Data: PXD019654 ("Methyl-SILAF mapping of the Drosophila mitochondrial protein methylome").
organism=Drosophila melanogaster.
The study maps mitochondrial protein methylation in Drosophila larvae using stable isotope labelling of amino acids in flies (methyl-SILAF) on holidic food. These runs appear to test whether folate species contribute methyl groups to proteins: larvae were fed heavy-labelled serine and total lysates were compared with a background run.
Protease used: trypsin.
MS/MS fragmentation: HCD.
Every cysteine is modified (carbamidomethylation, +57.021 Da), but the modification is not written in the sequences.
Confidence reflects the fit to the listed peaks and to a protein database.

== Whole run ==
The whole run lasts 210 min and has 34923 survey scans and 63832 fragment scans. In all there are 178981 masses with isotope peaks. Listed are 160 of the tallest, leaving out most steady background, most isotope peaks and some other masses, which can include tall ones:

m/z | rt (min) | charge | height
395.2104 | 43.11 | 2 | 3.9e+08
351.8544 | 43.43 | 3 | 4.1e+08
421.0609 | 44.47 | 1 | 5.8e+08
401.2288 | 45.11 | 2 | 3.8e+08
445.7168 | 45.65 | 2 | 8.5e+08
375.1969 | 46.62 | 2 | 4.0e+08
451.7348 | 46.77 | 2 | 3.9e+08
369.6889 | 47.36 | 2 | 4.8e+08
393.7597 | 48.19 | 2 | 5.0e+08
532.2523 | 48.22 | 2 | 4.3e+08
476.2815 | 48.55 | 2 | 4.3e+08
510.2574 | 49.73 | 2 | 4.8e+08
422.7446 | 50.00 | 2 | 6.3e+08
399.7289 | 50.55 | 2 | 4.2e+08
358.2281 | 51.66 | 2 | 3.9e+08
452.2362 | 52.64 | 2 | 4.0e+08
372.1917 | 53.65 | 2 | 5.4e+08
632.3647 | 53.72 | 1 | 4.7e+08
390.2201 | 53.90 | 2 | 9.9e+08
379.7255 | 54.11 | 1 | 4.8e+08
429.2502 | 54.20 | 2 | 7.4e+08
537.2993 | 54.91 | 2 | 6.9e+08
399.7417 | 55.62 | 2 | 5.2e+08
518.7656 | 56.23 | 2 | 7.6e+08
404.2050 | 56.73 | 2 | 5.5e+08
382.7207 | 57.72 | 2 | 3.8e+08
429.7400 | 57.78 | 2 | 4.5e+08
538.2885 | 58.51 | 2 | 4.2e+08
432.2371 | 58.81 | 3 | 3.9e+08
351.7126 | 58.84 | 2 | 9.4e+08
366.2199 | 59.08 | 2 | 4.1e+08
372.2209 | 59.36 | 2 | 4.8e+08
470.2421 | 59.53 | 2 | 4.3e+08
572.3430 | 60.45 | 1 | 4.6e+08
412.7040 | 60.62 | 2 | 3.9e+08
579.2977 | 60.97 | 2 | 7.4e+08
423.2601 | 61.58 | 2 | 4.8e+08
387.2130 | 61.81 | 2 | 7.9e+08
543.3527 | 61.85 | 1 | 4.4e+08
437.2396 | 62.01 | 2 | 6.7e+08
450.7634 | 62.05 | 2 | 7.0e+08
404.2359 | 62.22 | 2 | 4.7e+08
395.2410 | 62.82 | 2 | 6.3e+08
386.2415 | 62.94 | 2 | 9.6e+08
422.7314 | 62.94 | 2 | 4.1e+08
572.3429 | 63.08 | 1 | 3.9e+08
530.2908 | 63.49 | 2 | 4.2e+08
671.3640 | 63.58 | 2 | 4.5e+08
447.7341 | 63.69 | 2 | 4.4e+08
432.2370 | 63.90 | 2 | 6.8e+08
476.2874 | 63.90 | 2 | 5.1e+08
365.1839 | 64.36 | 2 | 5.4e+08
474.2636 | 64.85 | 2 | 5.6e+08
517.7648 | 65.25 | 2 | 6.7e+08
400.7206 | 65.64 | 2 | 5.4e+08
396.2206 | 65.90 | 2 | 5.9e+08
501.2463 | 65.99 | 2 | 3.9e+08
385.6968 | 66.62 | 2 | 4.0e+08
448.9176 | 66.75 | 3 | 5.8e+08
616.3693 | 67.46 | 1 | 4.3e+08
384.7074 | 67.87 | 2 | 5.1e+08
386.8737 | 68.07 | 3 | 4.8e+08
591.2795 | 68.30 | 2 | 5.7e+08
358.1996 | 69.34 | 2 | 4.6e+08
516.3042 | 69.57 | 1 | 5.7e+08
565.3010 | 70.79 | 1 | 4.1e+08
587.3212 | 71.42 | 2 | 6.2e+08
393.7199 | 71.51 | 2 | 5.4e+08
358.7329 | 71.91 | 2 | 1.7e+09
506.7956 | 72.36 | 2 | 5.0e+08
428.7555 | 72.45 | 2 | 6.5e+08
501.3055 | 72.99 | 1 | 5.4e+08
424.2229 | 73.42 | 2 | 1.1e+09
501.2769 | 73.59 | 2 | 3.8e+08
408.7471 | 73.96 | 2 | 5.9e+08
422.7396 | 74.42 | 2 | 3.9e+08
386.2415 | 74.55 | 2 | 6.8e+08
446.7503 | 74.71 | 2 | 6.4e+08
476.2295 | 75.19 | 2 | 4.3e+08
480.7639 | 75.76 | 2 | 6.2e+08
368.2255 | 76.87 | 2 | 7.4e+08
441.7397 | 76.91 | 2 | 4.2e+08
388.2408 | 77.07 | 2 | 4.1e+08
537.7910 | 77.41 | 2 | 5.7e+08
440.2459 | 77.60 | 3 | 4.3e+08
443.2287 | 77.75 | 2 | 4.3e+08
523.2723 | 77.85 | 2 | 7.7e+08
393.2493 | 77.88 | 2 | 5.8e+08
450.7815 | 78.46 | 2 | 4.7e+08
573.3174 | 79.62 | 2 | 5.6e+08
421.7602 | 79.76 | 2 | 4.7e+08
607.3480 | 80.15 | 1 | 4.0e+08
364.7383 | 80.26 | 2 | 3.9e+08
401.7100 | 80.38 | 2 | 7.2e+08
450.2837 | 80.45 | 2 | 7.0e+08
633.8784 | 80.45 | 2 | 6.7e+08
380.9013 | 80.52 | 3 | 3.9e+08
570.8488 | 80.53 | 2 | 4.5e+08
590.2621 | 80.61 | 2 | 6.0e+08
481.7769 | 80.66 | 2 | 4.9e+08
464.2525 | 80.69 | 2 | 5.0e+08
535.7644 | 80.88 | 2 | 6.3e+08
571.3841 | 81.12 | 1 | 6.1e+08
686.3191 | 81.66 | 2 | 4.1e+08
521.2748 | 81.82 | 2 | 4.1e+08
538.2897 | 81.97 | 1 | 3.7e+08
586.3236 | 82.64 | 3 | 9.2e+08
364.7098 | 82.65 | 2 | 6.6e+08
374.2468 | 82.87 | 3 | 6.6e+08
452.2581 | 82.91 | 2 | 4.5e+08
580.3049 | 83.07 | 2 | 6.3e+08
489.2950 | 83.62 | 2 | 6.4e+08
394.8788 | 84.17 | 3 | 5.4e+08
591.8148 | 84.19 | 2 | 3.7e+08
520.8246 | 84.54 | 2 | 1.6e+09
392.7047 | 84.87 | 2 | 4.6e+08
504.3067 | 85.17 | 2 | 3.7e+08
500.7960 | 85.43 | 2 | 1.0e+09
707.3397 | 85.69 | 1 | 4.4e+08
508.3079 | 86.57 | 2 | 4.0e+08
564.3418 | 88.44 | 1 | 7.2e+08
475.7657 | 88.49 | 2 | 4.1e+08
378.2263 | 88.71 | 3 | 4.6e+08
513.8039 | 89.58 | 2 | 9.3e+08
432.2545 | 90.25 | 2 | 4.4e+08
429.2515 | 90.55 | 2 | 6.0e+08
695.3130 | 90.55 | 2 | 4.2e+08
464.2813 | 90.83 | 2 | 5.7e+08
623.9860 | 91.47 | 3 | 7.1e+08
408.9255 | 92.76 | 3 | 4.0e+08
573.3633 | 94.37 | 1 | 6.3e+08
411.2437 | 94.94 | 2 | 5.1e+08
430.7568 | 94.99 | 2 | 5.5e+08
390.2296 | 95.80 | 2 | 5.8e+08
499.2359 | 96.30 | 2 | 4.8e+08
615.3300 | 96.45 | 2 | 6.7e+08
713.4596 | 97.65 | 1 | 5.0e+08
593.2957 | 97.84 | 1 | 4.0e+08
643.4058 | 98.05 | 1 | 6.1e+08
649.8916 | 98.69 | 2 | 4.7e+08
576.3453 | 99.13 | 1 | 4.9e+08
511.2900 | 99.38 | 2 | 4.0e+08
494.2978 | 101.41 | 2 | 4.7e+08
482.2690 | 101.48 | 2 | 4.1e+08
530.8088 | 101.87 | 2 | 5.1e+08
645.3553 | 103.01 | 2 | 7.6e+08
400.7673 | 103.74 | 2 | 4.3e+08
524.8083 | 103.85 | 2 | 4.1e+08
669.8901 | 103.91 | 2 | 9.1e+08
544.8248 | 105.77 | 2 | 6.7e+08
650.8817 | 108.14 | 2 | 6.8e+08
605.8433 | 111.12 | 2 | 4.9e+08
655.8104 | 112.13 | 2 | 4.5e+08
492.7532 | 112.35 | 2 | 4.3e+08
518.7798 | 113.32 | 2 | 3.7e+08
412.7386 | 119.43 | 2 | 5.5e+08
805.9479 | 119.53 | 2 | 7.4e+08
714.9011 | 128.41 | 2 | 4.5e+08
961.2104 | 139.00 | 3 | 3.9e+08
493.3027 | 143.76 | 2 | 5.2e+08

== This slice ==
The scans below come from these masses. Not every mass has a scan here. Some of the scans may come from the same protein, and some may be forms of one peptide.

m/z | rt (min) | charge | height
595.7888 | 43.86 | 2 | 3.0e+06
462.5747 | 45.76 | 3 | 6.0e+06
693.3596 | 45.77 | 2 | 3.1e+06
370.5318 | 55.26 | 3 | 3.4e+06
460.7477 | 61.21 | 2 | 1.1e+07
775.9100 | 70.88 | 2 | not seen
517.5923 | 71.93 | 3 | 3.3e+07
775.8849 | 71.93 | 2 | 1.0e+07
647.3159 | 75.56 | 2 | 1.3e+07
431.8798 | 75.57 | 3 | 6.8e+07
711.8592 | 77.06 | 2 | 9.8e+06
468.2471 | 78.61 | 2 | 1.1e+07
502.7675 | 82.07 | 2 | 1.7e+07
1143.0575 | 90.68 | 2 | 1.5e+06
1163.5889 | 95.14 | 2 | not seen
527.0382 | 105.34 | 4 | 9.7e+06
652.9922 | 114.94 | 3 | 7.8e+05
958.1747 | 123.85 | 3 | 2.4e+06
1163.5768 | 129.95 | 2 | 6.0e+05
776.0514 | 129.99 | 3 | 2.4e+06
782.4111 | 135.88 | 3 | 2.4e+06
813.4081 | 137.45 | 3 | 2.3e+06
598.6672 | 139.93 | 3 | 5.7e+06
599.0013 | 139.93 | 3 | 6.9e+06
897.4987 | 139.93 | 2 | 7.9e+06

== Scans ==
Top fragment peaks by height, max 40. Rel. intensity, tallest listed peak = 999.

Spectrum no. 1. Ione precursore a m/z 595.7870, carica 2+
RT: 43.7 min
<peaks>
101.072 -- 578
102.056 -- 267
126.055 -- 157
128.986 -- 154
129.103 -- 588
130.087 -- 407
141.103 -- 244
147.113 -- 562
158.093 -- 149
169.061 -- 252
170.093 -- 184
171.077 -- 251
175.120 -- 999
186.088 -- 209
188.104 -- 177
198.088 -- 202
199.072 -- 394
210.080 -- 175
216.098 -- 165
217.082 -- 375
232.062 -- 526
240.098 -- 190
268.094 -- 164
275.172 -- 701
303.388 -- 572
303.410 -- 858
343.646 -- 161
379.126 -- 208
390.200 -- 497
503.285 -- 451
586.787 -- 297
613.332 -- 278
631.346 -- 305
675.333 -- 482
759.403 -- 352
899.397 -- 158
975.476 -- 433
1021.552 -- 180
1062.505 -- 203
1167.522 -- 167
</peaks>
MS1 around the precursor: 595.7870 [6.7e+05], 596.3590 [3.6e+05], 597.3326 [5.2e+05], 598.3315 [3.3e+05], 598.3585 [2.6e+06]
Peaks accounted for: 147.113 = y1 | 275.172 = y3 | 390.200 = y4 | 503.285 = y5 | 631.346 = y6 | 759.403 = y7 | 975.476 = y9 | 1062.505 = y10 | 216.098 = b2 | 129.103 = y1-H2O | 130.087 = y1-NH3 | 613.332 = y6-H2O | 198.088 = b2-H2O | 199.072 = b2-NH3 | 101.072 = a1 | 188.104 = a2 | 586.787 = parent-H2O++ | 217.082 = internal-SE | 102.056 = E immonium
Best match: QSSEQQLDGAK 0.99
Protein: LD34461p (Tom20, Q95RF6)

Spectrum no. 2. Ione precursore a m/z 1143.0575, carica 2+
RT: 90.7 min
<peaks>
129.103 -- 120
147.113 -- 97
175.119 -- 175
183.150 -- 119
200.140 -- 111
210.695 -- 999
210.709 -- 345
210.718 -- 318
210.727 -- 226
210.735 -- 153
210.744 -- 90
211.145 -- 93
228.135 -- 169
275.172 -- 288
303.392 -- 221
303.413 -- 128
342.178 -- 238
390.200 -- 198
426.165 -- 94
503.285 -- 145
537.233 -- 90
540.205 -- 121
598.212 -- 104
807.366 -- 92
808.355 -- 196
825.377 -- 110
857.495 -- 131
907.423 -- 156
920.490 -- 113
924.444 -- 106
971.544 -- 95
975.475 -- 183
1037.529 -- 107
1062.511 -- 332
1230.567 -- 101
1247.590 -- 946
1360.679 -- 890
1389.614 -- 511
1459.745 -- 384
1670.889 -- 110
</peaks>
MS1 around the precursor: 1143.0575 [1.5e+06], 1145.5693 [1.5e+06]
Peaks accounted for: 147.113 = y1 | 275.172 = y3 | 390.200 = y4 | 503.285 = y5 | 975.475 = y9 | 1062.511 = y10 | 1247.590 = y12 | 1360.679 = y13 | 1459.745 = y14 | 825.377 = b9 | 924.444 = b10 | 1037.529 = b11 | 129.103 = y1-H2O | 200.140 = y2-H2O | 1230.567 = y12-NH3 | 426.165 = b5-NH3 | 540.205 = b6-H2O | 598.212 = b7-NH3 | 807.366 = b9-H2O | 808.355 = b9-NH3 | 907.423 = b10-NH3 | 183.150 = internal-PI-CO | 211.145 = internal-PI
Best match: AAEGNDGPIVLGQSSEQQLDGAK as its M+1 isotope 0.90
Protein: LD34461p (Tom20, Q95RF6)

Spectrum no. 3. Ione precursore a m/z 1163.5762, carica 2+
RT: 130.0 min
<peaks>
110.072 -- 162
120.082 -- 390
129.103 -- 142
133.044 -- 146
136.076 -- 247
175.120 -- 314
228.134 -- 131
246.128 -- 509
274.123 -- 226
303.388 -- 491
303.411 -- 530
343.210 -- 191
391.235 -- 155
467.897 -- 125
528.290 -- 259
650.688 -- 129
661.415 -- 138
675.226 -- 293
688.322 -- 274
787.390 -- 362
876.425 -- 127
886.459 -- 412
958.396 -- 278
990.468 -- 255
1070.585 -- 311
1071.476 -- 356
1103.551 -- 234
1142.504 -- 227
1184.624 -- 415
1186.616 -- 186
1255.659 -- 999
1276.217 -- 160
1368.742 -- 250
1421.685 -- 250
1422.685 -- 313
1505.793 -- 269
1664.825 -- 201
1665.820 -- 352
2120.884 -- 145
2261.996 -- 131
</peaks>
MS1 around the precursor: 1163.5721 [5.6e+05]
Peaks accounted for: 175.120 = y1 | 343.210 = y3 | 528.290 = y5 | 688.322 = y6 | 787.390 = y7 | 886.459 = y8 | 1070.585 = y10 | 1184.624 = y11 | 1255.659 = y12 | 1368.742 = y13 | 1505.793 = y14 | 958.396 = b9 | 1071.476 = b10 | 1142.504 = b11 | 110.072 = H immonium | 120.082 = F immonium | 133.044 = C(cam) immonium
Best match: GDFESGVEHLANAIVVCGQPAR 0.99
Protein: LD34461p (Tom20, Q95RF6)

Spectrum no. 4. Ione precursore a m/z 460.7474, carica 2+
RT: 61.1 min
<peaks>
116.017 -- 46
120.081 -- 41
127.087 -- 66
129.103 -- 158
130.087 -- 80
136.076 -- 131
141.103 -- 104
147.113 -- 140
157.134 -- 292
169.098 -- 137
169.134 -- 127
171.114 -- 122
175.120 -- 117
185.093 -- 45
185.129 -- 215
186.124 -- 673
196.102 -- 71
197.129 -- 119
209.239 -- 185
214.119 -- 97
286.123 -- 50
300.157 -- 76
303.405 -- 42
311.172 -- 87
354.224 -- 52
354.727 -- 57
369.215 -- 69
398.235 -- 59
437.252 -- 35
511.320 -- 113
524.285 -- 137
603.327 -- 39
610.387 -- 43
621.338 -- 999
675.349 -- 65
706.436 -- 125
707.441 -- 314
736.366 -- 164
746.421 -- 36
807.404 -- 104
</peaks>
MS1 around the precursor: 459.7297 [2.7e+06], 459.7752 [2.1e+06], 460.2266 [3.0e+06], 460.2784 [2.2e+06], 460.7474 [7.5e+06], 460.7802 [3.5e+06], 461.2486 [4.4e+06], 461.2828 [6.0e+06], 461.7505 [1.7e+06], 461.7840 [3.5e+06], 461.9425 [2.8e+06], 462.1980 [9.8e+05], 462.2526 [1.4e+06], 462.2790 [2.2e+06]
Peaks accounted for: 175.120 = y1 | 437.252 = y3 | 524.285 = y4 | 621.338 = y5 | 311.172 = y5++ | 736.366 = y6 | 807.404 = y7 | 185.129 = b2 | 300.157 = b3 | 603.327 = y5-H2O | 157.134 = a2 | 185.093 = internal-PS | 136.076 = Y immonium
Best match: LADPSYVR 0.99
Protein: Branched-chain-amino-acid aminotransferase (Bcat, Q9VYD5)

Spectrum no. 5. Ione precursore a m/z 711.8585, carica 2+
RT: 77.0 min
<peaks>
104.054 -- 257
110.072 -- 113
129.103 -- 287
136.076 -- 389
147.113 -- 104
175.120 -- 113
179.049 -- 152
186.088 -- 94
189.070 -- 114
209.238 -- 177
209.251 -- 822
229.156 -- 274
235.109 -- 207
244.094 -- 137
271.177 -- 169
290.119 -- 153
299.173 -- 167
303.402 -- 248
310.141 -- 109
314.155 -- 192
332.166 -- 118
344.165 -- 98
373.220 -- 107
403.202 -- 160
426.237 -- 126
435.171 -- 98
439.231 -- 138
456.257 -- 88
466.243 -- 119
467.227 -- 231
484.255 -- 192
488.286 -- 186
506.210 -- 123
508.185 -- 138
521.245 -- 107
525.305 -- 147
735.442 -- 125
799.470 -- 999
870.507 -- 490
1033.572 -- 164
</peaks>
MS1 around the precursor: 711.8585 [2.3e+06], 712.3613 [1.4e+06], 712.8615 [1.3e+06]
Peaks accounted for: 147.113 = y1 | 488.286 = y4 | 799.470 = y7 | 870.507 = y8 | 1033.572 = y9 | 189.070 = b2 | 129.103 = y1-H2O | 426.237 = internal-PTIN | 525.305 = internal-PTINV | 104.054 = M immonium | 136.076 = Y immonium
Best match: MGSNYAPTINVQK 0.99
Protein: Branched-chain-amino-acid aminotransferase (Bcat, Q9VYD5)

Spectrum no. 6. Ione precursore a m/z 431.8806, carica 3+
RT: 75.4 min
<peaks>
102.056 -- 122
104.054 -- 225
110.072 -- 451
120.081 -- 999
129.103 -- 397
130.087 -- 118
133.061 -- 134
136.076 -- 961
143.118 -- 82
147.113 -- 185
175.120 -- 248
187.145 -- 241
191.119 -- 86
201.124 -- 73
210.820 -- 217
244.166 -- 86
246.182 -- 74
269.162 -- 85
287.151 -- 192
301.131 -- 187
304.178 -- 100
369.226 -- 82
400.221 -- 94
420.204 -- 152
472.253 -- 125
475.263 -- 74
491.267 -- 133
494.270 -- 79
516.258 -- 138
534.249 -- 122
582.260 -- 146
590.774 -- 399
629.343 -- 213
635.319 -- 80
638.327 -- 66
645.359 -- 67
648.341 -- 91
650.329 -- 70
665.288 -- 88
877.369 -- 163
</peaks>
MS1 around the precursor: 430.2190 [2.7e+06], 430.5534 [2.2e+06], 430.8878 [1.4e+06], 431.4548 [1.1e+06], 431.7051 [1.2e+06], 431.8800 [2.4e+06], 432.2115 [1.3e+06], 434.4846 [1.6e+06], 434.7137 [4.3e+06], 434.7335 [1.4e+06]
Peaks accounted for: 175.120 = y1 | 420.204 = y3 | 534.249 = y4 | 665.288 = y5 | 877.369 = y7 | 590.774 = y9++ | 629.343 = b5 | 582.260 = y9-NH3++ | 516.258 = internal-FRPD | 104.054 = M immonium | 120.081 = F immonium
Best match: IFRPDMNMNR 0.99
Protein: Branched-chain-amino-acid aminotransferase (Bcat, Q9VYD5)

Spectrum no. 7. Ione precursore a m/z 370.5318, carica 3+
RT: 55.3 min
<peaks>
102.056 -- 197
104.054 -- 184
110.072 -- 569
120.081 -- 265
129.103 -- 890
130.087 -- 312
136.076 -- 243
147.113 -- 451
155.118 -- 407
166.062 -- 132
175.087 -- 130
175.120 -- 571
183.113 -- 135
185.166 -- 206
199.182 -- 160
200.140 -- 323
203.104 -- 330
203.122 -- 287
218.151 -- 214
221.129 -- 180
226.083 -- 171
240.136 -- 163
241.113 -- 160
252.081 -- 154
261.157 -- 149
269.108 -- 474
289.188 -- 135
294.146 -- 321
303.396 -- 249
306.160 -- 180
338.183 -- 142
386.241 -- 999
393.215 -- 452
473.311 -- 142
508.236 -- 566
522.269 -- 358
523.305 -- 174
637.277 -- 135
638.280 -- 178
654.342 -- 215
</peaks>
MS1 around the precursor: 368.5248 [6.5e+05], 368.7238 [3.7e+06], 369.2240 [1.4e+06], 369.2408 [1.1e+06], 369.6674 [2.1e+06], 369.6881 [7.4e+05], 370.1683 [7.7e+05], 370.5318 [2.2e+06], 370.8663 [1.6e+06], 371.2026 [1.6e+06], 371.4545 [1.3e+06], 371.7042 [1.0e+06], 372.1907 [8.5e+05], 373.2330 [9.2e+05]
Peaks accounted for: 147.113 = y1 | 218.151 = y2 | 289.188 = y3 | 386.241 = y4 | 523.305 = y5 | 654.342 = y6 | 129.103 = y1-H2O | 130.087 = y1-NH3 | 200.140 = y2-H2O | 226.083 = b2-H2O | 102.056 = a1 | 240.136 = internal-PAA | 104.054 = M immonium | 110.072 = H immonium
Best match: ENLVMHPAAK 0.99
Protein: Branched-chain-amino-acid aminotransferase (Bcat, Q9VYD5)

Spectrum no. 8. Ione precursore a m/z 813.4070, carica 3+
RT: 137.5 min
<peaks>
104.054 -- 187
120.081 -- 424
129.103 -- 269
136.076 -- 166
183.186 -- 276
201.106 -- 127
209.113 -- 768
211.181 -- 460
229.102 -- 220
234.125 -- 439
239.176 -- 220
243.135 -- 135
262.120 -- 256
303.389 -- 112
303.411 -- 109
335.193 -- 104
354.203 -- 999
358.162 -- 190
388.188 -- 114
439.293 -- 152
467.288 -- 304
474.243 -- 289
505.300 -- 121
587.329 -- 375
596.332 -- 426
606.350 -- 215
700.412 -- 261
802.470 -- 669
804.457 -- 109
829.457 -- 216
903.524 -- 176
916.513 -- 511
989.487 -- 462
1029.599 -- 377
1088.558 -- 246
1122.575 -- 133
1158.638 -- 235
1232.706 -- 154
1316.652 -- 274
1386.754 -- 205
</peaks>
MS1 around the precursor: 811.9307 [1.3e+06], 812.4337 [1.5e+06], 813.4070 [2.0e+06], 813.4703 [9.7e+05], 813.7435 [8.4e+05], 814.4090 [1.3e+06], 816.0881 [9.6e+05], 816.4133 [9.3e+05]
Peaks accounted for: 474.243 = y4 | 587.329 = y5 | 700.412 = y6 | 829.457 = y7 | 989.487 = y8 | 1088.558 = y9 | 1316.652 = y11 | 104.054 = M immonium | 120.081 = F immonium
Best match: FKVSEANITMPMVCELLNQGR as its M+1 isotope 0.45; FKVSEAN(deam)ITMPMVCELLNQGR 0.45
Protein: Branched-chain-amino-acid aminotransferase (Bcat, Q9VYD5)

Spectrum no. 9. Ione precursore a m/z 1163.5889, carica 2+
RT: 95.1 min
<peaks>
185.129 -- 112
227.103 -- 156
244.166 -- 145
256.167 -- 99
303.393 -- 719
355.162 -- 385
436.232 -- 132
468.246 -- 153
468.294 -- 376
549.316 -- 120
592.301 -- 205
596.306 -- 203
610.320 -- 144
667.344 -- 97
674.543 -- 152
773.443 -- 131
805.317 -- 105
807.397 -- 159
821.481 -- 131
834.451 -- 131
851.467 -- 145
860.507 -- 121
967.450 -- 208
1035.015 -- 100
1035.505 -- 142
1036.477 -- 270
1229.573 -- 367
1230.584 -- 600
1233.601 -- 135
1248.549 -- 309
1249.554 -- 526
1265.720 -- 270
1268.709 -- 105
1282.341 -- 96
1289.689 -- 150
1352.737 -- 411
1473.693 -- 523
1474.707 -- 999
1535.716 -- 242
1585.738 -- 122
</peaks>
Peaks accounted for: 436.232 = y4 | 549.316 = y5 | 807.397 = y7 | 1036.477 = y9 | 1248.549 = y11 | 1473.693 = y13 | 1035.015 = y18++ | 185.129 = b2 | 256.167 = b3 | 610.320 = b6 | 851.467 = b8 | 592.301 = b6-H2O | 834.451 = b8-NH3 | 355.162 = internal-PEQ | 468.246 = internal-PEQL | 596.306 = internal-PEQLQ | 1249.554 = y11 isotope | 1474.707 = y13 isotope
Best match: LAAPEQLQPKPDNDEELGFGR as its M+2 isotope 0.90
Protein: Branched-chain-amino-acid aminotransferase (Bcat, Q9VYD5)

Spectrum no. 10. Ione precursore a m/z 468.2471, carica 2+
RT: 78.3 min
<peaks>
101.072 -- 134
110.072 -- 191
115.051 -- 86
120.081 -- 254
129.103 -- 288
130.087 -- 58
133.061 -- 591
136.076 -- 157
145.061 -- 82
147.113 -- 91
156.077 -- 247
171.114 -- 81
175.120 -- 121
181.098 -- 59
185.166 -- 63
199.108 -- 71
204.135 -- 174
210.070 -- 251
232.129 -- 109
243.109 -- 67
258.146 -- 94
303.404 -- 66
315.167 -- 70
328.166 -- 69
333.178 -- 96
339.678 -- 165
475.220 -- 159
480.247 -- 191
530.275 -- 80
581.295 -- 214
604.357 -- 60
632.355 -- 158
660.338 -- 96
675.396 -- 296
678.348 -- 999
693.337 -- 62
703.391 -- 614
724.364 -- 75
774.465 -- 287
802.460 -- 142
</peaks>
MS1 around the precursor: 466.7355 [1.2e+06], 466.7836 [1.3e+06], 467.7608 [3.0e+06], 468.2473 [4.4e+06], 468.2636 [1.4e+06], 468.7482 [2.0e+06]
Peaks accounted for: 147.113 = y1 | 204.135 = y2 | 333.178 = y3 | 480.247 = y4 | 581.295 = y5 | 678.348 = y6 | 339.678 = y6++ | 145.061 = b2 | 258.146 = b3 | 129.103 = y1-H2O | 130.087 = y1-NH3 | 315.167 = y3-H2O | 660.338 = y6-H2O | 475.220 = internal-PTFE | 120.081 = F immonium
Best match: SGLPTFEGK 0.99
Protein: Branched-chain-amino-acid aminotransferase (Bcat, Q9VYD5)

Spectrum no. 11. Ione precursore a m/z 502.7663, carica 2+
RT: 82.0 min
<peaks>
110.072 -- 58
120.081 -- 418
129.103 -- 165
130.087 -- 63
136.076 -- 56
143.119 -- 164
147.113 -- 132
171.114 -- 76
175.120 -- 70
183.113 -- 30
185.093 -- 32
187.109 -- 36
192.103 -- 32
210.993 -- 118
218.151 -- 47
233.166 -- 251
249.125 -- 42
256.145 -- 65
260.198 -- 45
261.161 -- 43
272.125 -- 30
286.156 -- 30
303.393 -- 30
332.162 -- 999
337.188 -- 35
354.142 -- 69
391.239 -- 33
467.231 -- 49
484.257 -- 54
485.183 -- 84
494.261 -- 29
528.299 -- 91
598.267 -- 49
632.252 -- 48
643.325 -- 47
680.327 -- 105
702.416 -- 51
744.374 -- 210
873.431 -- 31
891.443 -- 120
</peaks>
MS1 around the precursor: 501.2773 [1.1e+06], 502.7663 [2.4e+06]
Peaks accounted for: 147.113 = y1 | 260.198 = y2 | 391.239 = y3 | 528.299 = y4 | 643.325 = y5 | 744.374 = y6 | 891.443 = y7 | 261.161 = b2 | 129.103 = y1-H2O | 130.087 = y1-NH3 | 873.431 = y7-H2O | 233.166 = a2 | 354.142 = internal-TDH | 485.183 = internal-TDHM | 110.072 = H immonium | 120.081 = F immonium
Best match: LFTDHMLK 0.99
Protein: Branched-chain-amino-acid aminotransferase (Bcat, Q9VYD5)

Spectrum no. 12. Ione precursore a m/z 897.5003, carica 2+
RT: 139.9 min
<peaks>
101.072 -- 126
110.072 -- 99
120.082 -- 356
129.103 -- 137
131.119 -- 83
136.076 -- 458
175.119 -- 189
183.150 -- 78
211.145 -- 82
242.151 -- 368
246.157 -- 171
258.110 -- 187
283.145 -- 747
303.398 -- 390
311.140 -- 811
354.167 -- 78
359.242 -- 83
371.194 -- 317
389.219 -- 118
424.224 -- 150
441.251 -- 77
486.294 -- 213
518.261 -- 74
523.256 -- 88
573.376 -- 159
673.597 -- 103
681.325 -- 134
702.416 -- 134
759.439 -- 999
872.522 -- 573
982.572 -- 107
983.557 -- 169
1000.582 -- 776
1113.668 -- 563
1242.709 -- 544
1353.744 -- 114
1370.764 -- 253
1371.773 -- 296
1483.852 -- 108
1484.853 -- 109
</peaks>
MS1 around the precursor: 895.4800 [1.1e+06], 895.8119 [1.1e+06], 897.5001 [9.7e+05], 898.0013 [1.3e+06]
Peaks accounted for: 175.119 = y1 | 246.157 = y2 | 359.242 = y3 | 573.376 = y5 | 702.416 = y6 | 759.439 = y7 | 872.522 = y8 | 1000.582 = y9 | 1113.668 = y10 | 1242.709 = y11 | 1370.764 = y12 | 1483.852 = y13 | 311.140 = b2 | 424.224 = b3 | 681.325 = b5 | 982.572 = y9-H2O | 983.557 = y9-NH3 | 1353.744 = y12-NH3 | 283.145 = a2 | 242.151 = internal-LQ | 258.110 = internal-QE | 371.194 = internal-LQE | 389.219 = internal-FLQ | 518.261 = internal-FLQE | 101.072 = Q immonium | 120.082 = F immonium | 136.076 = Y immonium | 1371.773 = y12 isotope | 1484.853 = y13 isotope
Best match: YFLQEIQLGETLIAR 0.99
Protein: LD34461p (Tom20, Q95RF6)

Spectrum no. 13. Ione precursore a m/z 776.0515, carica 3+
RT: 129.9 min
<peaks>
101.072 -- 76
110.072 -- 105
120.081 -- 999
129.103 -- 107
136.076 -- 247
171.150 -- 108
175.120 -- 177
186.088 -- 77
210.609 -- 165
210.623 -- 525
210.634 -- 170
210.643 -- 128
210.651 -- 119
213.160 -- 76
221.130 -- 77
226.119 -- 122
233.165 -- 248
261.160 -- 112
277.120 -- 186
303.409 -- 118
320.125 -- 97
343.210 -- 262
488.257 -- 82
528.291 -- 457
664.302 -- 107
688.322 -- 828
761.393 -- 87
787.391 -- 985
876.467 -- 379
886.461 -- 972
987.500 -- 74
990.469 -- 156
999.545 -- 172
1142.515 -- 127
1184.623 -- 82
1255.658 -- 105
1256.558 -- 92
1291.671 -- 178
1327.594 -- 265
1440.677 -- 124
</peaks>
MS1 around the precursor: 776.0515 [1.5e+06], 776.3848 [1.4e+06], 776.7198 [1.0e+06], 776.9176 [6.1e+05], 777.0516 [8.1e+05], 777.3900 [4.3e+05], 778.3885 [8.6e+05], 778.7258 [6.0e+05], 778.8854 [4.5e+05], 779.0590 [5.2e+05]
Same neutral mass as scan 3, in a different charge state and at about the same time. The peaks in common include that scan's y1, y3, y5, y6, y7, y8, y11 and y12.
Peaks accounted for: 175.120 = y1 | 343.210 = y3 | 528.291 = y5 | 688.322 = y6 | 787.391 = y7 | 886.461 = y8 | 999.545 = y9 | 1184.623 = y11 | 1255.658 = y12 | 320.125 = b3 | 1142.515 = b11 | 1256.558 = b12 | 1327.594 = b13 | 664.302 = b13++ | 1440.677 = b14 | 186.088 = internal-AN | 213.160 = internal-IV | 226.119 = internal-QP | 277.120 = internal-FE | 101.072 = Q immonium | 110.072 = H immonium | 120.081 = F immonium
Best match: GDFESGVEHLANAIVVCGQPAR 0.99
Protein: LD34461p (Tom20, Q95RF6)

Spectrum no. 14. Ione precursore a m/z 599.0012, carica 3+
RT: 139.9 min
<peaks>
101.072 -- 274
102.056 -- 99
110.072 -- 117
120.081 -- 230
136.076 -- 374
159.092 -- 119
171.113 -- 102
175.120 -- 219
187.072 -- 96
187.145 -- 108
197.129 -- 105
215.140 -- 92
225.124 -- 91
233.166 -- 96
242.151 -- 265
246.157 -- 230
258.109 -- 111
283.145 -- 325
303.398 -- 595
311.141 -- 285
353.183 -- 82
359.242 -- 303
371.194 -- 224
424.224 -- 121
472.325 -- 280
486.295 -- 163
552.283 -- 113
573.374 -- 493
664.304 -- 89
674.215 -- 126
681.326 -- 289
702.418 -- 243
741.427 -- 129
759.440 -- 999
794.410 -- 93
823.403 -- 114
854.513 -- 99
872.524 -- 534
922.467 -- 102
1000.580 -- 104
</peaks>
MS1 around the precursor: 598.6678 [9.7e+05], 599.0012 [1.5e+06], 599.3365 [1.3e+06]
Peaks accounted for: 175.120 = y1 | 246.157 = y2 | 359.242 = y3 | 472.325 = y4 | 573.374 = y5 | 702.418 = y6 | 759.440 = y7 | 872.524 = y8 | 1000.580 = y9 | 311.141 = b2 | 424.224 = b3 | 552.283 = b4 | 681.326 = b5 | 794.410 = b6 | 922.467 = b7 | 741.427 = y7-H2O | 854.513 = y8-H2O | 664.304 = b5-NH3 | 283.145 = a2 | 171.113 = internal-LG | 187.072 = internal-GE | 187.145 = internal-TL-CO | 197.129 = internal-TL-H2O | 215.140 = internal-TL | 242.151 = internal-LQ | 258.109 = internal-QE | 353.183 = internal-LQE-H2O | 371.194 = internal-LQE | 101.072 = Q immonium | 102.056 = E immonium | 120.081 = F immonium | 136.076 = Y immonium
Best match: YFLQEIQLGETLIAR as its M+1 isotope 0.99
Protein: LD34461p (Tom20, Q95RF6)

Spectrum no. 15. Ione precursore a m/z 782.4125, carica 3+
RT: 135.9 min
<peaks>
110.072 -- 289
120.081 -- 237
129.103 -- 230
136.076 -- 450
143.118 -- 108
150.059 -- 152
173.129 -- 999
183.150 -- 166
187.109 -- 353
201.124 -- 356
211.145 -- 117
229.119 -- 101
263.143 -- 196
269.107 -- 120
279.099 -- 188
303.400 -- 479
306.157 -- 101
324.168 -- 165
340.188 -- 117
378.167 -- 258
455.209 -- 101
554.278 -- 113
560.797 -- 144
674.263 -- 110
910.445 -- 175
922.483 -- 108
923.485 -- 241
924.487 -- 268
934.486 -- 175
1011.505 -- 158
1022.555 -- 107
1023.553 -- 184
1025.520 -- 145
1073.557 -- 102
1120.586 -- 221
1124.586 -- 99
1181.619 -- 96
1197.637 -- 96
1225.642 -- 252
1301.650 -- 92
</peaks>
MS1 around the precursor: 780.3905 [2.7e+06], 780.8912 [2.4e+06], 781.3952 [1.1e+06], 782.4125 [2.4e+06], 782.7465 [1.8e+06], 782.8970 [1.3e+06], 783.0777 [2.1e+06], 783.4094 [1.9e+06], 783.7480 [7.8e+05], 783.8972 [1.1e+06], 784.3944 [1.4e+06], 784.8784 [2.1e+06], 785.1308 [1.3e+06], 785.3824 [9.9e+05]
Peaks accounted for: 187.109 = y2 | 324.168 = y3 | 455.209 = y4 | 554.278 = y5 | 910.445 = y8 | 1120.586 = y10 | 560.797 = y10++ | 201.124 = b2 | 1011.505 = b9 | 1124.586 = b10 | 1225.642 = b11 | 306.157 = y3-H2O | 173.129 = a2 | 1197.637 = a11 | 183.150 = internal-PL-CO | 211.145 = internal-PL | 269.107 = internal-MH | 340.188 = internal-PEI | 110.072 = H immonium
Best match: SLGGWQRPEITPLENLVMHPA 0.90
Protein: Branched-chain-amino-acid aminotransferase (Bcat, Q9VYD5)

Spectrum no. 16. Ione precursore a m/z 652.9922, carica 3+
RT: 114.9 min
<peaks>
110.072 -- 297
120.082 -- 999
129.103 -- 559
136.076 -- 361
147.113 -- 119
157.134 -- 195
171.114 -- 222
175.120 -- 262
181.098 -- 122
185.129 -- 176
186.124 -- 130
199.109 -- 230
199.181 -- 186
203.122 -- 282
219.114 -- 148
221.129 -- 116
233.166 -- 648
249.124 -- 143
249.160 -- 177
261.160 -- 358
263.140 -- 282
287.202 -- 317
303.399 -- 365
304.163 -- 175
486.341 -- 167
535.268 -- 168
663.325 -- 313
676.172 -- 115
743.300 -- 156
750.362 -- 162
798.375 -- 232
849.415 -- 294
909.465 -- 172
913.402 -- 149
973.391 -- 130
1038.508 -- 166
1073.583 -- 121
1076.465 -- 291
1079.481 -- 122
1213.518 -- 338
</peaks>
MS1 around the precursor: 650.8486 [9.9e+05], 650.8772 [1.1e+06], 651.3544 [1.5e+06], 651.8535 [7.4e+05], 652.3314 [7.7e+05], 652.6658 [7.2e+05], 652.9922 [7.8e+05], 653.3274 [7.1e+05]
Peaks accounted for: 175.120 = y1 | 535.268 = y4 | 663.325 = y5 | 909.465 = y7 | 1038.508 = y8 | 849.415 = y14++ | 120.082 = F immonium
Best match: SGLPTFEGKEFVQCLSR as its M+2 isotope 0.90
Protein: Branched-chain-amino-acid aminotransferase (Bcat, Q9VYD5)

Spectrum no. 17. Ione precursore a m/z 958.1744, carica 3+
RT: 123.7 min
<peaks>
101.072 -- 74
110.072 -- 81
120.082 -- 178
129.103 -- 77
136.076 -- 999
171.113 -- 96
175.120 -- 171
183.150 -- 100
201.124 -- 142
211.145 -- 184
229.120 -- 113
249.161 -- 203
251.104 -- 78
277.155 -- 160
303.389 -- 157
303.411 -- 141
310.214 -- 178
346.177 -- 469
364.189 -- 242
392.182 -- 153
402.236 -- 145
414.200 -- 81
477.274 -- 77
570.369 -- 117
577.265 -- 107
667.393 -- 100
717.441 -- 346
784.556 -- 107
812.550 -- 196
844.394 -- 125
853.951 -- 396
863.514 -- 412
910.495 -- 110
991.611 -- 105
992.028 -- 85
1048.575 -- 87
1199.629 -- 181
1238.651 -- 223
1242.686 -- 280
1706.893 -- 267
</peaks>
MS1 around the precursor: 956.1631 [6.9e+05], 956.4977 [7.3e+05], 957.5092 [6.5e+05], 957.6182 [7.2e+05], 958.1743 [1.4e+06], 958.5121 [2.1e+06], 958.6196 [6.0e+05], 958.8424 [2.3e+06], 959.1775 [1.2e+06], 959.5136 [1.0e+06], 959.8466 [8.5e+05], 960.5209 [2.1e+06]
Peaks accounted for: 175.120 = y1 | 667.393 = y5 | 863.514 = y7 | 991.611 = y8 | 1706.893 = y14 | 853.951 = y14++ | 910.495 = y15++ | 992.028 = y16++ | 1048.575 = y17++ | 201.124 = b2 | 364.189 = b3 | 477.274 = b4 | 346.177 = b3-H2O | 171.113 = internal-LG | 183.150 = internal-IP-CO | 211.145 = internal-IP | 229.120 = internal-DL | 249.161 = internal-YL-CO | 251.104 = internal-SY | 277.155 = internal-YL | 392.182 = internal-DLY | 414.200 = internal-LGQD | 101.072 = Q immonium | 110.072 = H immonium | 136.076 = Y immonium
Best match: ISYLGQDLYIPTMEQEKPVHELIR 0.90
Protein: Branched-chain-amino-acid aminotransferase (Bcat, Q9VYD5)

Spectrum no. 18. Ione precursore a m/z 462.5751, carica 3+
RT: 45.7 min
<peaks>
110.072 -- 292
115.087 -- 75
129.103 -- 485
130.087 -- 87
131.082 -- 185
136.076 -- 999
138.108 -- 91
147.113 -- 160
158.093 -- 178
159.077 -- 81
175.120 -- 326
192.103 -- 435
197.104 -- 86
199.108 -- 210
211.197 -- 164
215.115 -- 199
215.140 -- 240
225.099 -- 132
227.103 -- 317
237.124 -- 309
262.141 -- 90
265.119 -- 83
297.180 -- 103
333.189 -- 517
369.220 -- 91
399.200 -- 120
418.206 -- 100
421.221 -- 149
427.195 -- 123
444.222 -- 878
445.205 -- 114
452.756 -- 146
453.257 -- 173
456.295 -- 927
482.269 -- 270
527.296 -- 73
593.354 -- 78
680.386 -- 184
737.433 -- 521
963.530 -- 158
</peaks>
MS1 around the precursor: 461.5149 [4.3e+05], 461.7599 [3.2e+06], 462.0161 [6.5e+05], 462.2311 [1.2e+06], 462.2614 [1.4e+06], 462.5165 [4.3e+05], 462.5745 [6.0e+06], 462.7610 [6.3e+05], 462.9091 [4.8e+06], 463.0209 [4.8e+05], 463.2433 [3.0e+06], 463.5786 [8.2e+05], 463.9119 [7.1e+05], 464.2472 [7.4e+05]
Peaks accounted for: 147.113 = y1 | 262.141 = y2 | 399.200 = y3 | 527.296 = y4 | 737.433 = y6 | 369.220 = y6++ | 963.530 = y8 | 482.269 = y8++ | 265.119 = b2 | 129.103 = y1-H2O | 130.087 = y1-NH3 | 237.124 = a2 | 110.072 = H immonium | 136.076 = Y immonium
Best match: YTSAPEPIKHDK 0.99
Protein: Branched-chain-amino-acid aminotransferase (Bcat, Q9VYD5)

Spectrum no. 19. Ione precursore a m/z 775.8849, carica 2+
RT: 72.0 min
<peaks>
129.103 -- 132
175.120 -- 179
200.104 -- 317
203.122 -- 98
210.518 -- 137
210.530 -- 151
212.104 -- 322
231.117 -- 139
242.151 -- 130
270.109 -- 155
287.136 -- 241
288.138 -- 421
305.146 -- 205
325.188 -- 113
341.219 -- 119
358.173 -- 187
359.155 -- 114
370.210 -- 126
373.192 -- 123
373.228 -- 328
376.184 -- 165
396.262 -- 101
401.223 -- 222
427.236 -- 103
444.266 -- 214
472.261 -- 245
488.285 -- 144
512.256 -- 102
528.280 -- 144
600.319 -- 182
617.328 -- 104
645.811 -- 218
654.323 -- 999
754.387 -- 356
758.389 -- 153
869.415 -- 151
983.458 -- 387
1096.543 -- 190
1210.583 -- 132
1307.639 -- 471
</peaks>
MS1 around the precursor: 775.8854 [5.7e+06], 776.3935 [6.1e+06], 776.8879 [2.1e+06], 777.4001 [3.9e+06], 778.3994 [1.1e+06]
Peaks accounted for: 175.120 = y1 | 488.285 = y4 | 617.328 = y5 | 754.387 = y6 | 869.415 = y7 | 983.458 = y8 | 1096.543 = y9 | 1210.583 = y10 | 1307.639 = y11 | 654.323 = y11++ | 287.136 = y2-NH3 | 645.811 = y11-NH3++ | 212.104 = internal-PN | 325.188 = internal-PNL
Best match: SGVPNLNDHEAIER 0.99
Protein: LD34461p (Tom20, Q95RF6)

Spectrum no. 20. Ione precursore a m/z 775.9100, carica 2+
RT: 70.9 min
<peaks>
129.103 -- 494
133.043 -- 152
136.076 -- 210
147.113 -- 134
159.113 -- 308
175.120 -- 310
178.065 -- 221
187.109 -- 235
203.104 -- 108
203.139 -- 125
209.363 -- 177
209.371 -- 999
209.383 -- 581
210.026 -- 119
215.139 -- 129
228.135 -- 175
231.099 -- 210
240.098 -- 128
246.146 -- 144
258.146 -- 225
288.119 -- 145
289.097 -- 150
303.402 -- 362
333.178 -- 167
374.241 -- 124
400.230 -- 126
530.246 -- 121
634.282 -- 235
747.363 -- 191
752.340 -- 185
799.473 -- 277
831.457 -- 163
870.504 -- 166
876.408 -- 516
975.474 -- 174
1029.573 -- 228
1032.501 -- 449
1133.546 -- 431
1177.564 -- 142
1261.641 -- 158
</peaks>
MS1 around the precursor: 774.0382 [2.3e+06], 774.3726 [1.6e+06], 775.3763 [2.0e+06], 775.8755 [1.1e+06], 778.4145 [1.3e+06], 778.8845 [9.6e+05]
Relative to scan 5, the neutral mass is about 128.10 Da heavier. Shared peaks include scan 5's y1, y7 and y8.
Peaks accounted for: 147.113 = y1 | 374.241 = y3 | 799.473 = y7 | 870.504 = y8 | 752.340 = b7 | 1177.564 = b11 | 129.103 = y1-H2O | 258.146 = y2-NH3 | 136.076 = Y immonium
Best match: KMGSNYAPTINVQK 0.90
Protein: Branched-chain-amino-acid aminotransferase (Bcat, Q9VYD5)
Probably co-isolated: SVTETGVELSNEER (2+), giving 175.120 = y1 | 187.109 = b2 | 634.282 = y5 | 747.363 = y6 | 876.408 = y7 | 975.474 = y8 | 1032.501 = y9 | 1133.546 = y10

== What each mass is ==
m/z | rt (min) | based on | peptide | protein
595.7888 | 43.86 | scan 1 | QSSEQQLDGAK | Tom20
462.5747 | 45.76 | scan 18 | YTSAPEPIKHDK | Bcat
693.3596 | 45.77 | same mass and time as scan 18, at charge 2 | YTSAPEPIKHDK | Bcat
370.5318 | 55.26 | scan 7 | ENLVMHPAAK | Bcat
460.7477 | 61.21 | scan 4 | LADPSYVR | Bcat
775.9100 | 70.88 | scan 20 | KMGSNYAPTINVQK | Bcat
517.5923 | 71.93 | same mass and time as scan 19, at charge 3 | SGVPNLNDHEAIER | Tom20
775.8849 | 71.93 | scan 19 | SGVPNLNDHEAIER | Tom20
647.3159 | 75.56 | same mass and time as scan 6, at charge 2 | IFRPDMNMNR | Bcat
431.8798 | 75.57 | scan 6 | IFRPDMNMNR | Bcat
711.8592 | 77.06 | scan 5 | MGSNYAPTINVQK | Bcat
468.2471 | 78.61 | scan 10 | SGLPTFEGK | Bcat
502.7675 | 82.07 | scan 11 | LFTDHMLK | Bcat
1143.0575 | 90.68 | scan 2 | AAEGNDGPIVLGQSSEQQLDGAK as its M+1 isotope | Tom20
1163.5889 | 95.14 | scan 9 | LAAPEQLQPKPDNDEELGFGR as its M+2 isotope | Bcat
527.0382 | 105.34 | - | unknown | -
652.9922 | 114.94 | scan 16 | SGLPTFEGKEFVQCLSR as its M+2 isotope | Bcat
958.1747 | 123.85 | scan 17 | ISYLGQDLYIPTMEQEKPVHELIR | Bcat
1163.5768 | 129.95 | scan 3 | GDFESGVEHLANAIVVCGQPAR | Tom20
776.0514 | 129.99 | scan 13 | GDFESGVEHLANAIVVCGQPAR | Tom20
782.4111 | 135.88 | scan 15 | SLGGWQRPEITPLENLVMHPA | Bcat
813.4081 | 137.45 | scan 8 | FKVSEANITMPMVCELLNQGR as its M+1 isotope (uncertain) | Bcat
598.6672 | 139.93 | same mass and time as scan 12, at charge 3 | YFLQEIQLGETLIAR | Tom20
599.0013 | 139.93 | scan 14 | YFLQEIQLGETLIAR as its M+1 isotope | Tom20
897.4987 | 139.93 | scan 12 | YFLQEIQLGETLIAR | Tom20

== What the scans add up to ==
- Scans 1, 2, 3, 12, 13, 14 and 19: 5 peptides of LD34461p (Tom20, Q95RF6). These scans cover residues 56-106 and 134-156 of its 171 residues.
- Scans 4, 5, 6, 7, 8, 9, 10, 11, 15, 16, 17, 18 and 20: 13 peptides of Branched-chain-amino-acid aminotransferase (Bcat, Q9VYD5). These scans cover residues 61-72, 87-115, 121-143, 167-176, 184-200, 262-269, 279-292, 361-381 and 400-423 of its 443 residues.